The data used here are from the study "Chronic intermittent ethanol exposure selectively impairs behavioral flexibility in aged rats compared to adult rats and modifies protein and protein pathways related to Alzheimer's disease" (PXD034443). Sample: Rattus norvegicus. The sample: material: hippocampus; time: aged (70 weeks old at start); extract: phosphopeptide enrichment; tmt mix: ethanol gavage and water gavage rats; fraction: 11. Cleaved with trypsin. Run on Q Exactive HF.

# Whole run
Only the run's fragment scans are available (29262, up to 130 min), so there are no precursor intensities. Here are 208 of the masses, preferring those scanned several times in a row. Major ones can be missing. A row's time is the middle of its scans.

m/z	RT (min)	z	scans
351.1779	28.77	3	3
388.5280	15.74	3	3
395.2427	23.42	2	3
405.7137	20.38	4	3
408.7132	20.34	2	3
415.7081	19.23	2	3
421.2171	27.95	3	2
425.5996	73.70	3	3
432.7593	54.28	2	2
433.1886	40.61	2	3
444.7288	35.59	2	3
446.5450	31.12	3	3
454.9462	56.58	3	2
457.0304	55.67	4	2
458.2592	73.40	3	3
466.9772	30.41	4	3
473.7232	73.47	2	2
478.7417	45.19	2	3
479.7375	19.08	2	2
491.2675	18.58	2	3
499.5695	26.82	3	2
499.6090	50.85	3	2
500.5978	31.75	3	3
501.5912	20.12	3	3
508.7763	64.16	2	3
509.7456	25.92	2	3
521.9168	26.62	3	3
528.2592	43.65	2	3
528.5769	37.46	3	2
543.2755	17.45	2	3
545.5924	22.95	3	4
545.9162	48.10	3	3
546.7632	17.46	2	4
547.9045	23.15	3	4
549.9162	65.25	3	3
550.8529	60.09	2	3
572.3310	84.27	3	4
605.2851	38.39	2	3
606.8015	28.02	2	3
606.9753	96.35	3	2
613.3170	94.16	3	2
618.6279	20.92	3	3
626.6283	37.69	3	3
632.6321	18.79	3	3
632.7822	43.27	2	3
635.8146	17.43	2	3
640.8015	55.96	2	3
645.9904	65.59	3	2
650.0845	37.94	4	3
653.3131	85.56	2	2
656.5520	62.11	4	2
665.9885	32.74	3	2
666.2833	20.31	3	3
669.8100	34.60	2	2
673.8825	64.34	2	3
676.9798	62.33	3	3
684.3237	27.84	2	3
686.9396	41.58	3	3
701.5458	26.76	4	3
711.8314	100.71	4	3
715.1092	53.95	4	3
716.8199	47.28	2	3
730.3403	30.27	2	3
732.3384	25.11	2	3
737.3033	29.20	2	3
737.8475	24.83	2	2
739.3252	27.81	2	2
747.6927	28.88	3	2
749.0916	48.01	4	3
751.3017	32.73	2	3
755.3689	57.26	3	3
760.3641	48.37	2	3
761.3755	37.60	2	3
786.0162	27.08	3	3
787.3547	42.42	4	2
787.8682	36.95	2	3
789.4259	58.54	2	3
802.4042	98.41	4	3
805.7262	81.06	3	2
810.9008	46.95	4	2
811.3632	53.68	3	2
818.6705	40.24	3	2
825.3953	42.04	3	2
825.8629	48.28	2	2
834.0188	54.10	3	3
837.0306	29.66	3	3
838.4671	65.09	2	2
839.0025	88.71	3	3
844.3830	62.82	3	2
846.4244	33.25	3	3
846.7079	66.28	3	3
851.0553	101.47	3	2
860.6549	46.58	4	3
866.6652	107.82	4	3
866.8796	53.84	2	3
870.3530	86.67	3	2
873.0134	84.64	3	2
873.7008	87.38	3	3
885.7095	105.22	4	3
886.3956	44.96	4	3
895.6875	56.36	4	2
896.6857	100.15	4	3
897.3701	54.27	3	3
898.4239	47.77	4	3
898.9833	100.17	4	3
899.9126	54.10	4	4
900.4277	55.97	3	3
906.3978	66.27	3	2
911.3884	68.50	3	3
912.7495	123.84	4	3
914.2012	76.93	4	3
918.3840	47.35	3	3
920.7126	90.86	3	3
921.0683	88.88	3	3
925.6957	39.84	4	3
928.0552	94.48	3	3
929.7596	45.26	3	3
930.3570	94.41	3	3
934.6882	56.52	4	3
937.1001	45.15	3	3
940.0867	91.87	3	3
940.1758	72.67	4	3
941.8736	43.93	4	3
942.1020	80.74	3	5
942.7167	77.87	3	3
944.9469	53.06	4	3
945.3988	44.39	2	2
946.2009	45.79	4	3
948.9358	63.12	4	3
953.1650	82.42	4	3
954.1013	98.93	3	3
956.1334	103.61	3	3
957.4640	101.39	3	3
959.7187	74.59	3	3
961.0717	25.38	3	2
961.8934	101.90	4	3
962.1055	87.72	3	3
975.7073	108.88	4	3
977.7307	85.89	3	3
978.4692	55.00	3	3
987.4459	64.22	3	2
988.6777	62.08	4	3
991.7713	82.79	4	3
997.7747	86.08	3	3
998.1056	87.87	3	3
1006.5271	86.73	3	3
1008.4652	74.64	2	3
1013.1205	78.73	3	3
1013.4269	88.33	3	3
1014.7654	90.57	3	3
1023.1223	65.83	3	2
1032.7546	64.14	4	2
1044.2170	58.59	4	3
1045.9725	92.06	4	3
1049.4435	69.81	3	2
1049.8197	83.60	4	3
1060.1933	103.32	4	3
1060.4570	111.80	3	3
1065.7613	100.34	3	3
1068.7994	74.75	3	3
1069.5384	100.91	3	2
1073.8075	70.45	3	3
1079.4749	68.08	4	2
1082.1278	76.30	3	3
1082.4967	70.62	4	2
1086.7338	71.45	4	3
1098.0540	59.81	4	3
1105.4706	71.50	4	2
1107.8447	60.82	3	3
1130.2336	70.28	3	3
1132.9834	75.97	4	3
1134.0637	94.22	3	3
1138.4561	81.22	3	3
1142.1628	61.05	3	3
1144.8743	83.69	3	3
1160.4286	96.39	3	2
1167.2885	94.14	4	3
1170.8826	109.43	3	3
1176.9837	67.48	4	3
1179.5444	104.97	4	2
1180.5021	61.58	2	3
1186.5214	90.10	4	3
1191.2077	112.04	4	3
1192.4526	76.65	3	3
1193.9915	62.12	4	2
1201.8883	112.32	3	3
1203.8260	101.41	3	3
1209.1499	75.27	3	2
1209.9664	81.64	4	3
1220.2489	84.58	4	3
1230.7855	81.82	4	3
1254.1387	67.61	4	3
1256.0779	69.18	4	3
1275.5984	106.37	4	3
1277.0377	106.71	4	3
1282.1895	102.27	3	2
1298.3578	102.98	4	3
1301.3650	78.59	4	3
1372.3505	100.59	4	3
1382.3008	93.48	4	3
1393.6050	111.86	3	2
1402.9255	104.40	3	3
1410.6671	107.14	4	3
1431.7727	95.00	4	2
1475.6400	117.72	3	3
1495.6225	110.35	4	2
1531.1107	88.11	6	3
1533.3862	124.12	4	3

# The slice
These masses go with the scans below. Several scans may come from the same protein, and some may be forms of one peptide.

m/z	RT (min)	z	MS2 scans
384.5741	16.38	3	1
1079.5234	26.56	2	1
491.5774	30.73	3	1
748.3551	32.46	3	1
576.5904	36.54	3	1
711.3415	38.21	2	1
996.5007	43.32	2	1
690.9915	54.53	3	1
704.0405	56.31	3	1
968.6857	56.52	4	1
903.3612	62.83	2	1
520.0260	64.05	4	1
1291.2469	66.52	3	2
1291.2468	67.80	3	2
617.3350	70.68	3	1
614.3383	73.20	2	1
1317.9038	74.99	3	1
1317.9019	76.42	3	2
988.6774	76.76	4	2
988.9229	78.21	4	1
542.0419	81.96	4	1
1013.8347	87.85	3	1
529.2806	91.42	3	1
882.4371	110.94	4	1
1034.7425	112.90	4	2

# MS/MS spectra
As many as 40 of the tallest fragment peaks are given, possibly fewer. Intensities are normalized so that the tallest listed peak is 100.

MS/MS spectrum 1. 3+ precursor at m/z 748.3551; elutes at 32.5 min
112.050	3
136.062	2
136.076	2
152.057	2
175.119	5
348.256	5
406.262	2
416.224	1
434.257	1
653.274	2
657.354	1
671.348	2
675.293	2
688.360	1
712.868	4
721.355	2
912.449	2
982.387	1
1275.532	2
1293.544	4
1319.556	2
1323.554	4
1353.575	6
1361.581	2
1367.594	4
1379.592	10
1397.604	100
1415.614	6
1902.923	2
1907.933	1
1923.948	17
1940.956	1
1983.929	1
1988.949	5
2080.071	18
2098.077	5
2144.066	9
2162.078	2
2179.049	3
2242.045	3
Candidate peptides:
- (+304.21)-EM(+15.99)AS(+79.97)PSSESNESK(+304.21)R (confidence 55%)
Protein: SEC23-interacting protein (Sec23ip, A6IA18), if the peptide is right
Explained peaks:
175.119,y1
712.868,y10 2+
434.257,b1
721.355,b4-H3PO4
406.262,a1

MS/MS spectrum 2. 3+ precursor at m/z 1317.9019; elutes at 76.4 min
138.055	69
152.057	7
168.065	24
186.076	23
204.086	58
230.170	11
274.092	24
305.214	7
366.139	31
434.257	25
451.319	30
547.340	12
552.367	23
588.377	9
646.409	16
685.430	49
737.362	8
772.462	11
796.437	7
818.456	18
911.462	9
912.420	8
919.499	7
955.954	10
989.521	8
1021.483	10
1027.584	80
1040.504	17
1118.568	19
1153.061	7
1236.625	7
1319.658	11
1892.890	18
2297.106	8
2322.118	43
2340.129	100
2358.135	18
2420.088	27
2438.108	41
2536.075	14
Candidate peptides:
- (+304.21)-ELVGDTGS(+79.97)QEGDNEQPS(+79.97)GSEAEEDPSASPHK(+304.21) (confidence 40%)
- (+304.21)-ELVGDTGS(+79.97)QEGDNEQPSGS(+79.97)EAEEDPSASPHK(+304.21) (confidence 40%)
Positional isomers that this scan does not fully resolve.
Protein: Small integral membrane protein 13 (Smim13, D3ZR35), if the peptide is right
Explained peaks, assuming the first:
451.319,y1
588.377,y2
685.430,y3
772.462,y4
1027.584,y7
434.257,b1
547.340,b2
646.409,b3
818.456,b5
919.499,b6
955.954,y16-H3PO4 2+
305.214,whole tag

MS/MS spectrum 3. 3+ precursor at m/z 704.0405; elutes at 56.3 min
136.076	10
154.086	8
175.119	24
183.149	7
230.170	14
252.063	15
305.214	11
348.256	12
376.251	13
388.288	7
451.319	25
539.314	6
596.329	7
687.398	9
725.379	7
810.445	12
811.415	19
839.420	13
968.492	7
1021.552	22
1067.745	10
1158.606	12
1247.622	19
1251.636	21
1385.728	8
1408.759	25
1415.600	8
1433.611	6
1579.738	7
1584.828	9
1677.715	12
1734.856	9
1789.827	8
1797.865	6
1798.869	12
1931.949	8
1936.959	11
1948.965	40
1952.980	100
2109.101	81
Candidate peptides:
- (+304.21)-AYGENIGYSEK(+304.21)DR (confidence 99%)
Protein: Sodium/potassium-transporting ATPase subunit beta-1 (Atp1b1, P07340)
Explained peaks:
175.119,y1
1158.606,y7
1385.728,y9
1734.856,y12
376.251,b1
539.314,b2
596.329,b3
725.379,b4
839.420,b5
968.492,b12 2+
348.256,a1
136.076,immonium Y
305.214,whole tag

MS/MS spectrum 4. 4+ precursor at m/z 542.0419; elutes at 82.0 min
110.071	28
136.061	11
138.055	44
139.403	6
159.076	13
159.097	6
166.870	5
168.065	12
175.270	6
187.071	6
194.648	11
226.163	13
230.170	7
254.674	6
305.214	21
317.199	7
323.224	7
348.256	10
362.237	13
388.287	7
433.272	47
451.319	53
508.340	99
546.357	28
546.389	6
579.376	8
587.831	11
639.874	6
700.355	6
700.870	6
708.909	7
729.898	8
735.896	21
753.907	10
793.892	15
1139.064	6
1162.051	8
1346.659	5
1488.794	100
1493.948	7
Candidate peptides:
- (+304.21)-GALSSS(+79.97)LRDLSDAGK(+304.21) (confidence 40%)
- (+304.21)-GALSS(+79.97)SLRDLSDAGK(+304.21) (confidence 40%)
- (+304.21)-GALSSSLRDLS(+79.97)DAGK(+304.21) (confidence 10%)
- (+304.21)-GALS(+79.97)SSLRDLSDAGK(+304.21) (confidence 10%)
Positional isomers that this scan does not fully resolve.
Protein: IQ motif and Sec7 domain ArfGEF 2 (Iqsec2, A0A8I6GKX8)
Explained peaks, assuming the first:
451.319,y1
226.163,y1 2+
508.340,y2
254.674,y2 2+
579.376,y3
639.874,y9 2+
362.237,b1
433.272,b2
546.357,b3
793.892,b12 2+
1488.794,b12-H3PO4
159.076,int DA-CO
187.071,int DA
305.214,whole tag

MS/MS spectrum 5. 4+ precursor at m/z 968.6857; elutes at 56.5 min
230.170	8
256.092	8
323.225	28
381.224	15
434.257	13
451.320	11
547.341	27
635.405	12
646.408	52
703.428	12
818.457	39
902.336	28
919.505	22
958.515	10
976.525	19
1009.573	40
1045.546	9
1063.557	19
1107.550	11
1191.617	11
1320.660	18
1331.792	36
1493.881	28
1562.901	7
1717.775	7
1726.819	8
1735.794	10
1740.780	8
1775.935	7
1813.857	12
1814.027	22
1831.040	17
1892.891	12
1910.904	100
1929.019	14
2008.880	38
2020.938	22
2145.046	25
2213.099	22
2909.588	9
Candidate peptides:
- (+304.21)-ELVGDTGSQEGDNEQPSGSEAEEDPSAS(+79.97)PHK(+304.21) (confidence 85%)
- (+304.21)-ELVGDTGSQEGDNEQPSGSEAEEDPS(+79.97)ASPHK(+304.21) (confidence 10%)
Positional isomers that this scan does not fully resolve.
Protein: Small integral membrane protein 13 (Smim13, D3ZR35)
Explained peaks, assuming the first:
451.320,y1
1107.550,y7
2008.880,y16
434.257,b1
547.341,b2
646.408,b3
703.428,b4
818.457,b5
919.505,b6
976.525,b7
1063.557,b8
1191.617,b9
1320.660,b10
1735.794,b14
1009.573,y7-H3PO4
1726.819,y14-H3PO4
1813.857,y15-H3PO4
1910.904,y16-H3PO4
958.515,b7-H2O
1045.546,b8-H2O
1717.775,b14-H2O

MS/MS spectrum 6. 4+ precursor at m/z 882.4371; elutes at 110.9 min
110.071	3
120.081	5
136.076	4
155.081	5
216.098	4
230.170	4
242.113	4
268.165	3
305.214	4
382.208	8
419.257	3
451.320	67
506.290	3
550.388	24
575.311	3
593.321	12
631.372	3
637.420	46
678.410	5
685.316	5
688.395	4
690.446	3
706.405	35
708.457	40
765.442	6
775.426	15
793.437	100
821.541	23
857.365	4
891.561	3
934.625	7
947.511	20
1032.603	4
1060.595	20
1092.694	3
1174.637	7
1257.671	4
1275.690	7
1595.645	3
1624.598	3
Candidate peptides:
- (+304.21)-NSSLSPGLNTS(+79.97)N(+0.98)GDGSETETTSAILASVK(+304.21) (confidence 75%)
- (+304.21)-NSSLSPGLNTSNGDGS(+79.97)ETETTSAILASVK(+304.21) picked at isotope +1 (confidence 5%)
Protein: Catenin delta 2 (Ctnnd2, F1M787), if the peptide is right
Explained peaks, assuming the first:
451.320,y1
550.388,y2
637.420,y3
708.457,y4
821.541,y5
934.625,y6
1092.694,y8
419.257,b1
506.290,b2
593.321,b3
706.405,b4
793.437,b5
947.511,b7
1060.595,b8
1174.637,b9
1275.690,b10
690.446,y4-H2O
575.311,b3-H2O
688.395,b4-H2O
775.426,b5-H2O
1257.671,b10-H2O
678.410,a4
765.442,a5
1032.603,a8
155.081,int PG
216.098,int NT
242.113,int SPG
268.165,int PGL
382.208,int PGLN
305.214,whole tag

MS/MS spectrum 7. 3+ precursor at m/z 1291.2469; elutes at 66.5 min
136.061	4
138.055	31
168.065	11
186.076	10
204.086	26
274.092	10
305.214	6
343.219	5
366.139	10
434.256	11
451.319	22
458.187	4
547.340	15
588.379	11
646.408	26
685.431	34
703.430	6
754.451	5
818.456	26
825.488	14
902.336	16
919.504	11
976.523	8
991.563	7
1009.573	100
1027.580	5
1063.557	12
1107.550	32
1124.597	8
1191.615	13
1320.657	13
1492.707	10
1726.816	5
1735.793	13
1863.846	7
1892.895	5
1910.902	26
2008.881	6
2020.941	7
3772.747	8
The same neutral mass as scan 5, in a different charge state, but 10 min later. The peaks in common include scan 5's b7, b8, b9, b10, b14, y1, y7 and y16.
Candidate peptides:
- (+304.21)-ELVGDTGSQEGDNEQPSGSEAEEDPSAS(+79.97)PHK(+304.21) (confidence 99%)
Protein: Small integral membrane protein 13 (Smim13, D3ZR35)
Explained peaks:
451.319,y1
588.379,y2
685.431,y3
343.219,y3 2+
1107.550,y7
2008.881,y16
434.256,b1
547.340,b2
646.408,b3
703.430,b4
818.456,b5
919.504,b6
976.523,b7
1063.557,b8
1191.615,b9
1320.657,b10
1492.707,b12
1735.793,b14
1863.846,b15
754.451,y4-H3PO4
825.488,y5-H3PO4
1009.573,y7-H3PO4
1124.597,y8-H3PO4
1726.816,y14-H3PO4
1910.902,y16-H3PO4
458.187,int PSGSE
305.214,whole tag

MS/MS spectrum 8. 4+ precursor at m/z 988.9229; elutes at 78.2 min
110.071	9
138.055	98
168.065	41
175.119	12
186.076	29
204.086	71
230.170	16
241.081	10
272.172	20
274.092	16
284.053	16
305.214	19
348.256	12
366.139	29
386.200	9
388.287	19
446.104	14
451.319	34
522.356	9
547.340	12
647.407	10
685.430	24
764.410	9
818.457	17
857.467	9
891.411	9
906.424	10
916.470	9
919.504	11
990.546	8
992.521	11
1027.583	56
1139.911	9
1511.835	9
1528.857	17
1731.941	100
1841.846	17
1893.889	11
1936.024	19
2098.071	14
Candidate peptides:
- (+304.21)-ELVGDTGS(+79.97)QEGDN(+0.98)EQPS(+79.97)GSEAEEDPSASPHK(+304.21) (confidence 30%)
- (+304.21)-ELVGDTGS(+79.97)Q(+0.98)EGDNEQPS(+79.97)GSEAEEDPSASPHK(+304.21) (confidence 5%)
- (+304.21)-ELVGDTGS(+79.97)QEGDNEQ(+0.98)PS(+79.97)GSEAEEDPSASPHK(+304.21) (confidence 5%)
- (+304.21)-ELVGDTGS(+79.97)QEGDNEQPS(+79.97)GSEAEEDPSASPHK(+304.21) picked at isotope +1 (confidence 5%)
A deamidated peptide is hard to tell from a heavier isotope of the unmodified one.
Protein: Small integral membrane protein 13 (Smim13, D3ZR35), if the peptide is right
Explained peaks, assuming the first:
451.319,y1
685.430,y3
1027.583,y7
547.340,b2
818.457,b5
919.504,b6
110.071,immonium H
305.214,whole tag

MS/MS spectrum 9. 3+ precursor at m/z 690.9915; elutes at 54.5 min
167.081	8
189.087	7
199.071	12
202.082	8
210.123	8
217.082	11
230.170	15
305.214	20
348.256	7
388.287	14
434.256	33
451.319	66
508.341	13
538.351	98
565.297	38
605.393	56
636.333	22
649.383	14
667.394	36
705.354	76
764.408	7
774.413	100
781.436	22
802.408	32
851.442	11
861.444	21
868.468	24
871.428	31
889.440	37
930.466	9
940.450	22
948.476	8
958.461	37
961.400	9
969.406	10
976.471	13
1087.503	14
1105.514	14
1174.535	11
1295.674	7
Candidate peptides:
- (+304.21)-EMAS(+79.97)PSSESNESK(+304.21) (confidence 98%)
Protein: SEC23-interacting protein (Sec23ip, A6IA18)
Explained peaks:
451.319,y1
538.351,y2
667.394,y3
781.436,y4
868.468,y5
434.256,b1
565.297,b2
636.333,b3
649.383,y3-H2O
764.408,y4-NH3
851.442,y5-NH3
705.354,b4-H3PO4
802.408,b5-H3PO4
889.440,b6-H3PO4
969.406,b6-H2O
976.471,b7-H3PO4
1105.514,b8-H3PO4
189.087,int SE-CO
199.071,int SE-H2O
202.082,int SN
217.082,int SE
305.214,whole tag

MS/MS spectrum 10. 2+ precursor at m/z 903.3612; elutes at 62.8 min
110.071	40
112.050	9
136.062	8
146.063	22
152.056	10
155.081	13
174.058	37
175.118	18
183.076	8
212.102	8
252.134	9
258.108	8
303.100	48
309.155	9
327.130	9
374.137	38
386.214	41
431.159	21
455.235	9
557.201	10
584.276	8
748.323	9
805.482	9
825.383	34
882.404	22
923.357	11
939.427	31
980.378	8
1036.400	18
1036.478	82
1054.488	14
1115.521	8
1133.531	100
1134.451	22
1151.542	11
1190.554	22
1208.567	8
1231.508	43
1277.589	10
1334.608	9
Candidate peptides:
- (+42.01)-MEAGSGPPGGPGSES(+79.97)PNR (confidence 98%)
Protein: IQ motif and Sec7 domain ArfGEF 2 (Iqsec2, A0A8I6GKX8)
Explained peaks:
175.118,y1
386.214,y3
923.357,y8
980.378,y9
1134.451,y11
1231.508,y12
174.058,b1
303.100,b2
374.137,b3
431.159,b4
455.235,y4-H3PO4
584.276,y5-H3PO4
825.383,y8-H3PO4
882.404,y9-H3PO4
939.427,y10-H3PO4
1036.478,y11-H3PO4
1133.531,y12-H3PO4
1190.554,y13-H3PO4
1277.589,y14-H3PO4
1334.608,y15-H3PO4
557.201,b6-H2O
146.063,a1
155.081,int GP
212.102,int PN
252.134,int GPP
258.108,int EAG
309.155,int GPPG

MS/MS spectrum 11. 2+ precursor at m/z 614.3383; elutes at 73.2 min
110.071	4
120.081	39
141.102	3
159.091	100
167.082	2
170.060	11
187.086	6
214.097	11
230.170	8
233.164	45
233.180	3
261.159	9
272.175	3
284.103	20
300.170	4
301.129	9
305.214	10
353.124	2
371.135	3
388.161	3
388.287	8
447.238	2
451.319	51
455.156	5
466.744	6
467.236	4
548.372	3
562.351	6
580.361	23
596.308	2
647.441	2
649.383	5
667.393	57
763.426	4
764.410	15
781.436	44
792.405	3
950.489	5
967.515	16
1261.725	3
Candidate peptides:
- FIWNSEK(+304.21) (confidence 99%)
Protein: Sodium/potassium-transporting ATPase subunit beta-1 (Atp1b1, P07340)
Explained peaks:
451.319,y1
580.361,y2
667.393,y3
781.436,y4
967.515,y5
261.159,b2
447.238,b3
562.351,y2-H2O
649.383,y3-H2O
763.426,y4-H2O
764.410,y4-NH3
950.489,y5-NH3
233.164,a2
272.175,int IW-CO
300.170,int IW
301.129,int WN
388.161,int WNS
120.081,immonium F
159.091,immonium W
305.214,whole tag

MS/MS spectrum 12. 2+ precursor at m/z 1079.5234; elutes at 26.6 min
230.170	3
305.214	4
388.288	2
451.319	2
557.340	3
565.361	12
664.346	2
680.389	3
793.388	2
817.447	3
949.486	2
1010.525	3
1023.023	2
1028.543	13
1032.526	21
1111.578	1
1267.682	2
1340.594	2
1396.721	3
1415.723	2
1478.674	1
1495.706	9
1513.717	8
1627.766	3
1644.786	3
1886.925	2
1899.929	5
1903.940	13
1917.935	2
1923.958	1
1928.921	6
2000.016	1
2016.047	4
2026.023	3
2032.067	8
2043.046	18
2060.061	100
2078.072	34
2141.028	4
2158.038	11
Candidate peptides:
- (+304.21)-TEEERT(+79.97)PNHDGGK(+304.21) (confidence 99%)
Protein: Neural cell adhesion molecule 1 (Ncam1, A0A8I6ACD2)
Explained peaks:
451.319,y1
565.361,y3
680.389,y4
817.447,y5
1028.543,y7
664.346,b3
793.388,b4
949.486,b5
1010.525,y7-H2O
1111.578,y8-H3PO4
1267.682,y9-H3PO4
1396.721,y10-H3PO4
1032.526,b6-H3PO4
1495.706,b10-H3PO4
2158.038,precursor
305.214,whole tag

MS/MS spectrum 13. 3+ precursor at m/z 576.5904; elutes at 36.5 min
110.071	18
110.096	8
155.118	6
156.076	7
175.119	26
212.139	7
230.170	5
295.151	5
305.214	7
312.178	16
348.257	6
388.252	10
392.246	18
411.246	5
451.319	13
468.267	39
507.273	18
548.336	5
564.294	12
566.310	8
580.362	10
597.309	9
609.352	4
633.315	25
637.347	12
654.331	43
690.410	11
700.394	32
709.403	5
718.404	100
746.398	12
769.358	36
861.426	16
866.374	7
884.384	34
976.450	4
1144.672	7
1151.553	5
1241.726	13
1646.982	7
Candidate peptides:
- (+304.21)-SDGS(+79.97)LDDGEGVHR (confidence 99%)
Protein: Serine incorporator 1 (Serinc1, Q7TNK0)
Explained peaks:
175.119,y1
312.178,y2
411.246,y3
468.267,y4
597.309,y5
654.331,y6
769.358,y7
884.384,y8
392.246,b1
507.273,b2
564.294,b3
295.151,y2-NH3
866.374,y8-H2O
633.315,b4-H3PO4
746.398,b5-H3PO4
861.426,b6-H3PO4
976.450,b7-H3PO4
110.071,immonium H
305.214,whole tag

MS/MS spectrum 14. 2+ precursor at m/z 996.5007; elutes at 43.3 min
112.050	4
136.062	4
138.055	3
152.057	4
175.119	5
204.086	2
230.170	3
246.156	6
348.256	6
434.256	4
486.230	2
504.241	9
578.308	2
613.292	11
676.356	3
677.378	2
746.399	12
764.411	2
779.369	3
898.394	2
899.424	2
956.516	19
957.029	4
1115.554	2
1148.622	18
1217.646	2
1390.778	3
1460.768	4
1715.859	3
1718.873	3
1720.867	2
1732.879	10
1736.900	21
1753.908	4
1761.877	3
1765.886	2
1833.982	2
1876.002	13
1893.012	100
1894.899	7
Candidate peptides:
- (+304.21)-EGSVS(+79.97)PK(+304.21)DEEAR (confidence 99%)
Protein: Thioredoxin-related transmembrane protein 4 (Tmx4, G3V912)
Explained peaks:
175.119,y1
246.156,y2
504.241,y4
1148.622,y7
434.256,b1
578.308,b3
677.378,b4
486.230,y4-H2O
1217.646,y8-H3PO4
1460.768,y11-H3PO4
746.399,b5-H3PO4
1390.778,b8-H3PO4

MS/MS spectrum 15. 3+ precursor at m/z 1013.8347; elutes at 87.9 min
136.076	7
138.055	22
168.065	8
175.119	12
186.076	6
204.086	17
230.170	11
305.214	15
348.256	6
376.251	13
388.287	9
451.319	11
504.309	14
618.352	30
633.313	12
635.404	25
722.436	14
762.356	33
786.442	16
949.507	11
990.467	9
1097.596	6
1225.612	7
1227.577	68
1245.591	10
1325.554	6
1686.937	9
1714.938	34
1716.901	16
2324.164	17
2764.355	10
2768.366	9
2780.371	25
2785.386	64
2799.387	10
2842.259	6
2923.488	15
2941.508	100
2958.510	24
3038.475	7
Candidate peptides:
- (+304.21)-AQNPAYFEGK(+304.21)PAS(+79.97)LDEGAMAGAR (confidence 99%)
Protein: IQ motif and Sec7 domain ArfGEF 2 (Iqsec2, A0A8I6GKX8)
Explained peaks:
175.119,y1
633.313,y7
762.356,y8
990.467,y10
1325.554,y13
376.251,b1
504.309,b2
618.352,b3
786.442,b5
949.507,b6
1225.612,b8
1714.938,b10
1227.577,y13-H3PO4
1716.901,y15-H3PO4
2324.164,y20-H3PO4
348.256,a1
1686.937,a10
136.076,immonium Y
305.214,whole tag

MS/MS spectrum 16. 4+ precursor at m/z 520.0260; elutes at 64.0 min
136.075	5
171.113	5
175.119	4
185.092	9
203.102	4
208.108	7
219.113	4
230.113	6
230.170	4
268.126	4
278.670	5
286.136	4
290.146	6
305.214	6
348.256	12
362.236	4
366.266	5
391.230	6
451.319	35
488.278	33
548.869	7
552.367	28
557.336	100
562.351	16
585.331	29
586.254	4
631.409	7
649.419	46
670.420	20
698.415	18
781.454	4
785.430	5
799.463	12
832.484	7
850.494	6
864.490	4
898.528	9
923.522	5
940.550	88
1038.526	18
Candidate peptides:
- (+304.21)-GGS(+79.97)PLTTTQGGSPTK(+304.21) (confidence 99%)
Protein: Catenin delta 2 (Ctnnd2, F1M787)
Explained peaks:
451.319,y1
552.367,y2
649.419,y3
850.494,y6
362.236,b1
586.254,b3
631.409,y3-H2O
832.484,y6-H2O
488.278,b3-H3PO4
585.331,b4-H3PO4
698.415,b5-H3PO4
799.463,b6-H3PO4
305.214,whole tag

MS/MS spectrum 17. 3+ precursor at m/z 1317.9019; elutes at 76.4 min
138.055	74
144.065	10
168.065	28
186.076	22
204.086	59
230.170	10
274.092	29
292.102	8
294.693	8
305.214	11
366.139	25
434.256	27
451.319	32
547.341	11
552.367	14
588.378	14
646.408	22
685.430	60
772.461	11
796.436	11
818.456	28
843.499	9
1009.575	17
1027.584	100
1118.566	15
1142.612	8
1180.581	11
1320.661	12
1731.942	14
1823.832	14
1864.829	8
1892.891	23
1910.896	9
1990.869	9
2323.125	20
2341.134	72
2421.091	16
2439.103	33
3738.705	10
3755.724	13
Candidate peptides:
- (+304.21)-ELVGDTGSQEGDNEQPS(+79.97)GS(+79.97)EAEEDPSASPHK(+304.21) (confidence 30%)
- (+304.21)-ELVGDT(+79.97)GSQEGDNEQPSGS(+79.97)EAEEDPSASPHK(+304.21) (confidence 15%)
- (+304.21)-ELVGDT(+79.97)GSQEGDNEQPS(+79.97)GSEAEEDPSASPHK(+304.21) (confidence 15%)
- (+304.21)-ELVGDTGS(+79.97)QEGDNEQPSGS(+79.97)EAEEDPSASPHK(+304.21) (confidence 15%)
Positional isomers that this scan does not fully resolve.
Protein: Small integral membrane protein 13 (Smim13, D3ZR35), if the peptide is right
Explained peaks, assuming the first:
451.319,y1
588.378,y2
294.693,y2 2+
685.430,y3
772.461,y4
843.499,y5
1027.584,y7
1142.612,y8
434.256,b1
547.341,b2
646.408,b3
818.456,b5
1320.661,b10
1009.575,y7-H2O
1990.869,y16-H3PO4
305.214,whole tag

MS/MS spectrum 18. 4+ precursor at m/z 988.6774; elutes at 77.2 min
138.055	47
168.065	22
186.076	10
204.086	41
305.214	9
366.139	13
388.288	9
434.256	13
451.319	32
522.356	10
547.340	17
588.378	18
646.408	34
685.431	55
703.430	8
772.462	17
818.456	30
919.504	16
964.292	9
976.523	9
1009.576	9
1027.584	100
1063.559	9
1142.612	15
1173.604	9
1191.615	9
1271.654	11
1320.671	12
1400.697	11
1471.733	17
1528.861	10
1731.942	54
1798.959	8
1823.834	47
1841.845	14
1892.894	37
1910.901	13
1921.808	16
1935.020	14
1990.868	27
Against scan 7, the neutral mass is about 79.96 Da heavier. Recurring here: that scan's b5, b6, b7, b8, b9, y1, y2 and y3.
Candidate peptides:
- (+304.21)-ELVGDTGSQEGDNEQPS(+79.97)GS(+79.97)EAEEDPSASPHK(+304.21) (confidence 98%)
Protein: Small integral membrane protein 13 (Smim13, D3ZR35)
Explained peaks:
451.319,y1
588.378,y2
685.431,y3
772.462,y4
1027.584,y7
1142.612,y8
1271.654,y9
1400.697,y10
1471.733,y11
434.256,b1
547.340,b2
646.408,b3
703.430,b4
818.456,b5
919.504,b6
976.523,b7
1063.559,b8
1191.615,b9
1009.576,y7-H2O
1990.868,y16-H3PO4
1173.604,b9-H2O
305.214,whole tag

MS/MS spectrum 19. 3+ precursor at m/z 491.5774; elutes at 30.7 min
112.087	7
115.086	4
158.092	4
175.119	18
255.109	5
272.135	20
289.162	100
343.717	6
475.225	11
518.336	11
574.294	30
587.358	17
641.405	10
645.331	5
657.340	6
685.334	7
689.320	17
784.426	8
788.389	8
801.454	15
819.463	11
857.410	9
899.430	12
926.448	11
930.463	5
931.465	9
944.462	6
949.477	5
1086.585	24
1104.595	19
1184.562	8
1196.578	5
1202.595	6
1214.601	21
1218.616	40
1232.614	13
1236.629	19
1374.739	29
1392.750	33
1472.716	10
Candidate peptides:
- (+304.21)-GRS(+79.97)VDVADNR (confidence 99%)
Protein: Ankyrin repeat and SOCS box-containing 3 (Asb3, A0A0G2KA67)
Explained peaks:
175.119,y1
289.162,y2
475.225,y4
574.294,y5
689.320,y6
788.389,y7
518.336,b2
685.334,b3
899.430,b5
1184.562,b8
158.092,y1-NH3
272.135,y2-NH3
857.410,y8-H3PO4
587.358,b3-H3PO4
343.717,b4-H3PO4 2+
801.454,b5-H3PO4
1086.585,b8-H3PO4
657.340,a3
1472.716,precursor
112.087,immonium R-NH3

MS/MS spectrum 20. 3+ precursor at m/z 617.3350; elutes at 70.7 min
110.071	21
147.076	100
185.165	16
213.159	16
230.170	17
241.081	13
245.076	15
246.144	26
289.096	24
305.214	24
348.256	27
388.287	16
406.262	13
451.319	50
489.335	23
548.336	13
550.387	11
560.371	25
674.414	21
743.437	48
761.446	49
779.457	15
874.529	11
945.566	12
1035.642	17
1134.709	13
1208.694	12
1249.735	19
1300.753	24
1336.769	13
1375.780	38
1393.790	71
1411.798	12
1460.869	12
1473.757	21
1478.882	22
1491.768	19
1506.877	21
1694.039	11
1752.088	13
Candidate peptides:
- (+304.21)-K(+304.21)QTS(+79.97)VDSGIVQ (confidence 70%)
- (+304.21)-K(+304.21)QT(+79.97)SVDSGIVQ (confidence 30%)
Positional isomers that this scan does not fully resolve.
Protein: Dedicator of cyto-kinesis 1 (Dock1, A0ABK0LYE1)
Explained peaks, assuming the first:
147.076,y1
246.144,y2
1491.768,b8
1035.642,b4-H3PO4
1134.709,b5-H3PO4
1249.735,b6-H3PO4
1336.769,b7-H3PO4
1393.790,b8-H3PO4
1473.757,b8-H2O
1506.877,b9-H3PO4
305.214,whole tag

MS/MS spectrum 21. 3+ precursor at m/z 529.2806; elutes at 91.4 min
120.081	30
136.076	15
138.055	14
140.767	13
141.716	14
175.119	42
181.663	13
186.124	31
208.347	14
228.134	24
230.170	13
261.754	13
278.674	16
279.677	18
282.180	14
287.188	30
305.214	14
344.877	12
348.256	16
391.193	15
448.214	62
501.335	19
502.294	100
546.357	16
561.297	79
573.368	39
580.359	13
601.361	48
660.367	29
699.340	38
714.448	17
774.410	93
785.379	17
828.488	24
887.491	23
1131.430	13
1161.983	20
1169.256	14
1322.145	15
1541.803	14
Candidate peptides:
- (+304.21)-S(+79.97)QVINVIGSER (confidence 99%)
Protein: Dedicator of cyto-kinesis 1 (Dock1, A0ABK0LYE1)
Explained peaks:
175.119,y1
391.193,y3
448.214,y4
561.297,y5
660.367,y6
774.410,y7
887.491,y8
699.340,b3
502.294,b2-H3PO4
601.361,b3-H3PO4
714.448,b4-H3PO4
828.488,b5-H3PO4
228.134,int QV
305.214,whole tag

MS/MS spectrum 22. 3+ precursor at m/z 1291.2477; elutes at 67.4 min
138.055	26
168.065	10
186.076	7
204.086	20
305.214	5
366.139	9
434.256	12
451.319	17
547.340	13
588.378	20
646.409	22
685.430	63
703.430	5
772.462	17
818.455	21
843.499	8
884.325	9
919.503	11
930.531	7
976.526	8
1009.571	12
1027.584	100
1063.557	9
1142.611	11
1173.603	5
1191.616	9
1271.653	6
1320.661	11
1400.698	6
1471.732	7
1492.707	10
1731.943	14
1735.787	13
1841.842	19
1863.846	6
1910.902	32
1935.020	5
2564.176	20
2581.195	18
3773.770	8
The same precursor as scan 7. A modification may sit on another residue here, which would move the fragments between the two sites. The peaks in common include that scan's b9, b10, b12, b14, b15, y1, y2 and y3.
Candidate peptides:
- (+304.21)-ELVGDTGSQEGDNEQPS(+79.97)GSEAEEDPSASPHK(+304.21) (confidence 50%)
- (+304.21)-ELVGDTGSQEGDNEQPSGS(+79.97)EAEEDPSASPHK(+304.21) (confidence 45%)
Positional isomers that this scan does not fully resolve.
Protein: Small integral membrane protein 13 (Smim13, D3ZR35)
Explained peaks, assuming the first:
451.319,y1
588.378,y2
685.430,y3
772.462,y4
843.499,y5
930.531,y6
1027.584,y7
1142.611,y8
1271.653,y9
1400.698,y10
1471.732,y11
434.256,b1
547.340,b2
646.409,b3
703.430,b4
818.455,b5
919.503,b6
976.526,b7
1063.557,b8
1191.616,b9
1320.661,b10
1492.707,b12
1735.787,b14
1863.846,b15
1009.571,y7-H2O
1910.902,y16-H3PO4
1173.603,b9-H2O
305.214,whole tag

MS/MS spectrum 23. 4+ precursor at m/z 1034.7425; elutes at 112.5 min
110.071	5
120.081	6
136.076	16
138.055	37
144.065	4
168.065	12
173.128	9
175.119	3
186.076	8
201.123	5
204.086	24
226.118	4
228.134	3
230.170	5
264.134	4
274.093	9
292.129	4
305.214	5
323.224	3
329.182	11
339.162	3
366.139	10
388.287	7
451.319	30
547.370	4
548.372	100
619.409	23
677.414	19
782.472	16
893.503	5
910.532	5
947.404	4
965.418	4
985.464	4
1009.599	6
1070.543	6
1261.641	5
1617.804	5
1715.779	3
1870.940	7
Candidate peptides:
- SIQYTDAGEYIC(+57.02)TASNTIGQDSQSMYLEVQYAPK(+304.21) (confidence 90%)
Protein: Neural cell adhesion molecule 1 (Ncam1, A0A8I6ACD2)
Explained peaks:
451.319,y1
548.372,y2
619.409,y3
782.472,y4
910.532,y5
1009.599,y6
201.123,b2
329.182,b3
965.418,b9
893.503,y5-NH3
947.404,b9-H2O
173.128,a2
228.134,int VQ
264.134,int QY-CO
292.129,int QY
136.076,immonium Y
305.214,whole tag

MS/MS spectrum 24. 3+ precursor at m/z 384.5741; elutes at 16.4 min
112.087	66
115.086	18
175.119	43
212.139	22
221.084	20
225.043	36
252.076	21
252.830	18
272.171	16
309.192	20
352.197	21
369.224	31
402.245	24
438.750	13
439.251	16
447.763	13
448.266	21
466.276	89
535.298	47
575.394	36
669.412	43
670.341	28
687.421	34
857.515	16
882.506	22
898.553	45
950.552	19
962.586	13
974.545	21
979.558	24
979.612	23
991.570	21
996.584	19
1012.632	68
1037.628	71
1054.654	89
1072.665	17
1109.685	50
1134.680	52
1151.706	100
Candidate peptides:
- (+304.21)-RRS(-18.01)PPPR (confidence 90%)
Protein: Serine/arginine-rich splicing factor 3 (Srsf3, Q0ZFS8)
Explained peaks:
175.119,y1
272.171,y2
369.224,y3
466.276,y4
535.298,y5
352.197,y3-NH3
448.266,y4-H2O
669.412,b3-NH3
1151.706,precursor
112.087,immonium R-NH3

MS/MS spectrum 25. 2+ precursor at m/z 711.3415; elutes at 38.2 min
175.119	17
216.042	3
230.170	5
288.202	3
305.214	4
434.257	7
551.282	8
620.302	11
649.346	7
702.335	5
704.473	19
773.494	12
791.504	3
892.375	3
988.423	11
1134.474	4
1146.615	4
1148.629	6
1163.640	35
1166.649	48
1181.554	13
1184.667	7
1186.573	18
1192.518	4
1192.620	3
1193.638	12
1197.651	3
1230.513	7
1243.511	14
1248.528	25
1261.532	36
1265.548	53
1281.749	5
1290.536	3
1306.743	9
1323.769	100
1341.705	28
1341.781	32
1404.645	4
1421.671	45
Candidate peptides:
- (+304.21)-ESQY(+79.97)QNLR (confidence 90%)
Protein: IQ motif and Sec7 domain ArfGEF 2 (Iqsec2, A0A8I6GKX8)
Explained peaks:
175.119,y1
288.202,y2
988.423,y7
434.257,b1
649.346,b3
892.375,b4
1134.474,b6
702.335,precursor-H2O 2+
1421.671,precursor
216.042,immonium Y(ph)
305.214,whole tag

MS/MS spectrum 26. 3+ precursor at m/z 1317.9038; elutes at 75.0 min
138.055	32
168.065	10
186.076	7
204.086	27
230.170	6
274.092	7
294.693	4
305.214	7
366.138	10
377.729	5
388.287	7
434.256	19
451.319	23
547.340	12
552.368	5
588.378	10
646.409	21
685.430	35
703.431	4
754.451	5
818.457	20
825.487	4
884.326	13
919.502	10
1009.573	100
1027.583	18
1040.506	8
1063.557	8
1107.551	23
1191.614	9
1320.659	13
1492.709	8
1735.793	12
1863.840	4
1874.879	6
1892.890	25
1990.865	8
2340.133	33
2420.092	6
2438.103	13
Candidate peptides:
- (+304.21)-ELVGDTGSQEGDNEQPS(+79.97)GSEAEEDPSAS(+79.97)PHK(+304.21) (confidence 50%)
- (+304.21)-ELVGDTGSQEGDNEQPSGS(+79.97)EAEEDPSAS(+79.97)PHK(+304.21) (confidence 50%)
Positional isomers that this scan does not fully resolve.
Protein: Small integral membrane protein 13 (Smim13, D3ZR35)
Explained peaks, assuming the first:
451.319,y1
588.378,y2
294.693,y2 2+
685.430,y3
1107.551,y7
434.256,b1
547.340,b2
646.409,b3
703.431,b4
818.457,b5
919.502,b6
1063.557,b8
1191.614,b9
1320.659,b10
1492.709,b12
1735.793,b14
1863.840,b15
754.451,y4-H3PO4
377.729,y4-H3PO4 2+
825.487,y5-H3PO4
1009.573,y7-H3PO4
1990.865,y16-H3PO4
305.214,whole tag

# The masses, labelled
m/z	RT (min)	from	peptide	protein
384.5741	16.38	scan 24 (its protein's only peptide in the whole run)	(+304.21)-RRS(-18.01)PPPR	Srsf3 (rests on one peptide)
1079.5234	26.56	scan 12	(+304.21)-TEEERT(+79.97)PNHDGGK(+304.21)	Ncam1
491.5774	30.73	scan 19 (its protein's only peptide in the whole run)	(+304.21)-GRS(+79.97)VDVADNR	Asb3 (rests on one peptide)
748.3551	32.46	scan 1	(+304.21)-EM(+15.99)AS(+79.97)PSSESNESK(+304.21)R (uncertain)	Sec23ip, if the peptide is right
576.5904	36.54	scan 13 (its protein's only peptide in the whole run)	(+304.21)-SDGS(+79.97)LDDGEGVHR	Serinc1 (rests on one peptide)
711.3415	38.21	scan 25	(+304.21)-ESQY(+79.97)QNLR	Iqsec2
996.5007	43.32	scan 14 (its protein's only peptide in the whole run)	(+304.21)-EGSVS(+79.97)PK(+304.21)DEEAR	Tmx4 (rests on one peptide)
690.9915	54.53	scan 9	(+304.21)-EMAS(+79.97)PSSESNESK(+304.21)	Sec23ip
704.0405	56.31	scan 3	(+304.21)-AYGENIGYSEK(+304.21)DR	Atp1b1
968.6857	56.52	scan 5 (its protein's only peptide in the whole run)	(+304.21)-ELVGDTGSQEGDNEQPSGSEAEEDPSAS(+79.97)PHK(+304.21) (site uncertain)	Smim13 (rests on one peptide)
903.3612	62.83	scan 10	(+42.01)-MEAGSGPPGGPGSES(+79.97)PNR	Iqsec2
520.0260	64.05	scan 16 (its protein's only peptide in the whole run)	(+304.21)-GGS(+79.97)PLTTTQGGSPTK(+304.21)	Ctnnd2 (rests on one peptide)
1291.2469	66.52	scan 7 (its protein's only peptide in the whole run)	(+304.21)-ELVGDTGSQEGDNEQPSGSEAEEDPSAS(+79.97)PHK(+304.21)	Smim13 (rests on one peptide)
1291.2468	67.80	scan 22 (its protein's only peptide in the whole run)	(+304.21)-ELVGDTGSQEGDNEQPS(+79.97)GSEAEEDPSASPHK(+304.21) (site uncertain)	Smim13 (rests on one peptide)
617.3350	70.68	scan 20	(+304.21)-K(+304.21)QTS(+79.97)VDSGIVQ (site uncertain)	Dock1
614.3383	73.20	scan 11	FIWNSEK(+304.21)	Atp1b1
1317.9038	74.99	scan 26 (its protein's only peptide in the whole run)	(+304.21)-ELVGDTGSQEGDNEQPS(+79.97)GSEAEEDPSAS(+79.97)PHK(+304.21) (site uncertain)	Smim13 (rests on one peptide)
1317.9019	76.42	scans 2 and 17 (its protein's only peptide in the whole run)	(+304.21)-ELVGDTGS(+79.97)QEGDNEQPS(+79.97)GSEAEEDPSASPHK(+304.21) (only a guess)	Smim13, if the peptide is right (rests on one peptide)
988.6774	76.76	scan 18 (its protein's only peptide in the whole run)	(+304.21)-ELVGDTGSQEGDNEQPS(+79.97)GS(+79.97)EAEEDPSASPHK(+304.21)	Smim13 (rests on one peptide)
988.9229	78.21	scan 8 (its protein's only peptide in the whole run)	(+304.21)-ELVGDTGS(+79.97)QEGDN(+0.98)EQPS(+79.97)GSEAEEDPSASPHK(+304.21) (only a guess)	Smim13, if the peptide is right (rests on one peptide)
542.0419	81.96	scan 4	(+304.21)-GALSSS(+79.97)LRDLSDAGK(+304.21) (site uncertain)	Iqsec2
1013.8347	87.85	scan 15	(+304.21)-AQNPAYFEGK(+304.21)PAS(+79.97)LDEGAMAGAR	Iqsec2
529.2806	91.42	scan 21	(+304.21)-S(+79.97)QVINVIGSER	Dock1
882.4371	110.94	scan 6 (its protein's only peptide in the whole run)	(+304.21)-NSSLSPGLNTS(+79.97)N(+0.98)GDGSETETTSAILASVK(+304.21) (uncertain)	Ctnnd2, if the peptide is right (rests on one peptide)
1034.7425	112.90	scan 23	SIQYTDAGEYIC(+57.02)TASNTIGQDSQSMYLEVQYAPK(+304.21)	Ncam1

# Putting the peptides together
- Scans 3 and 11: 2 peptides of Sodium/potassium-transporting ATPase subunit beta-1 (Atp1b1, P07340). These scans cover residues 15-21 and 279-291 of its 304 residues.
- Scans 4, 10, 15 and 25: 4 peptides of IQ motif and Sec7 domain ArfGEF 2 (Iqsec2, A0A8I6GKX8). These scans cover residues 1-18, 86-93, 400-422 and 1138-1152 of its 1488 residues.
- Scans 12 and 23: 2 peptides of Neural cell adhesion molecule 1 (Ncam1, A0A8I6ACD2). These scans cover residues 375-408 and 783-795 of its 1119 residues.
- Scans 20 and 21: 2 peptides of Dedicator of cyto-kinesis 1 (Dock1, A0ABK0LYE1). These scans cover residues 1764-1774 and 1875-1885 of its 1885 residues.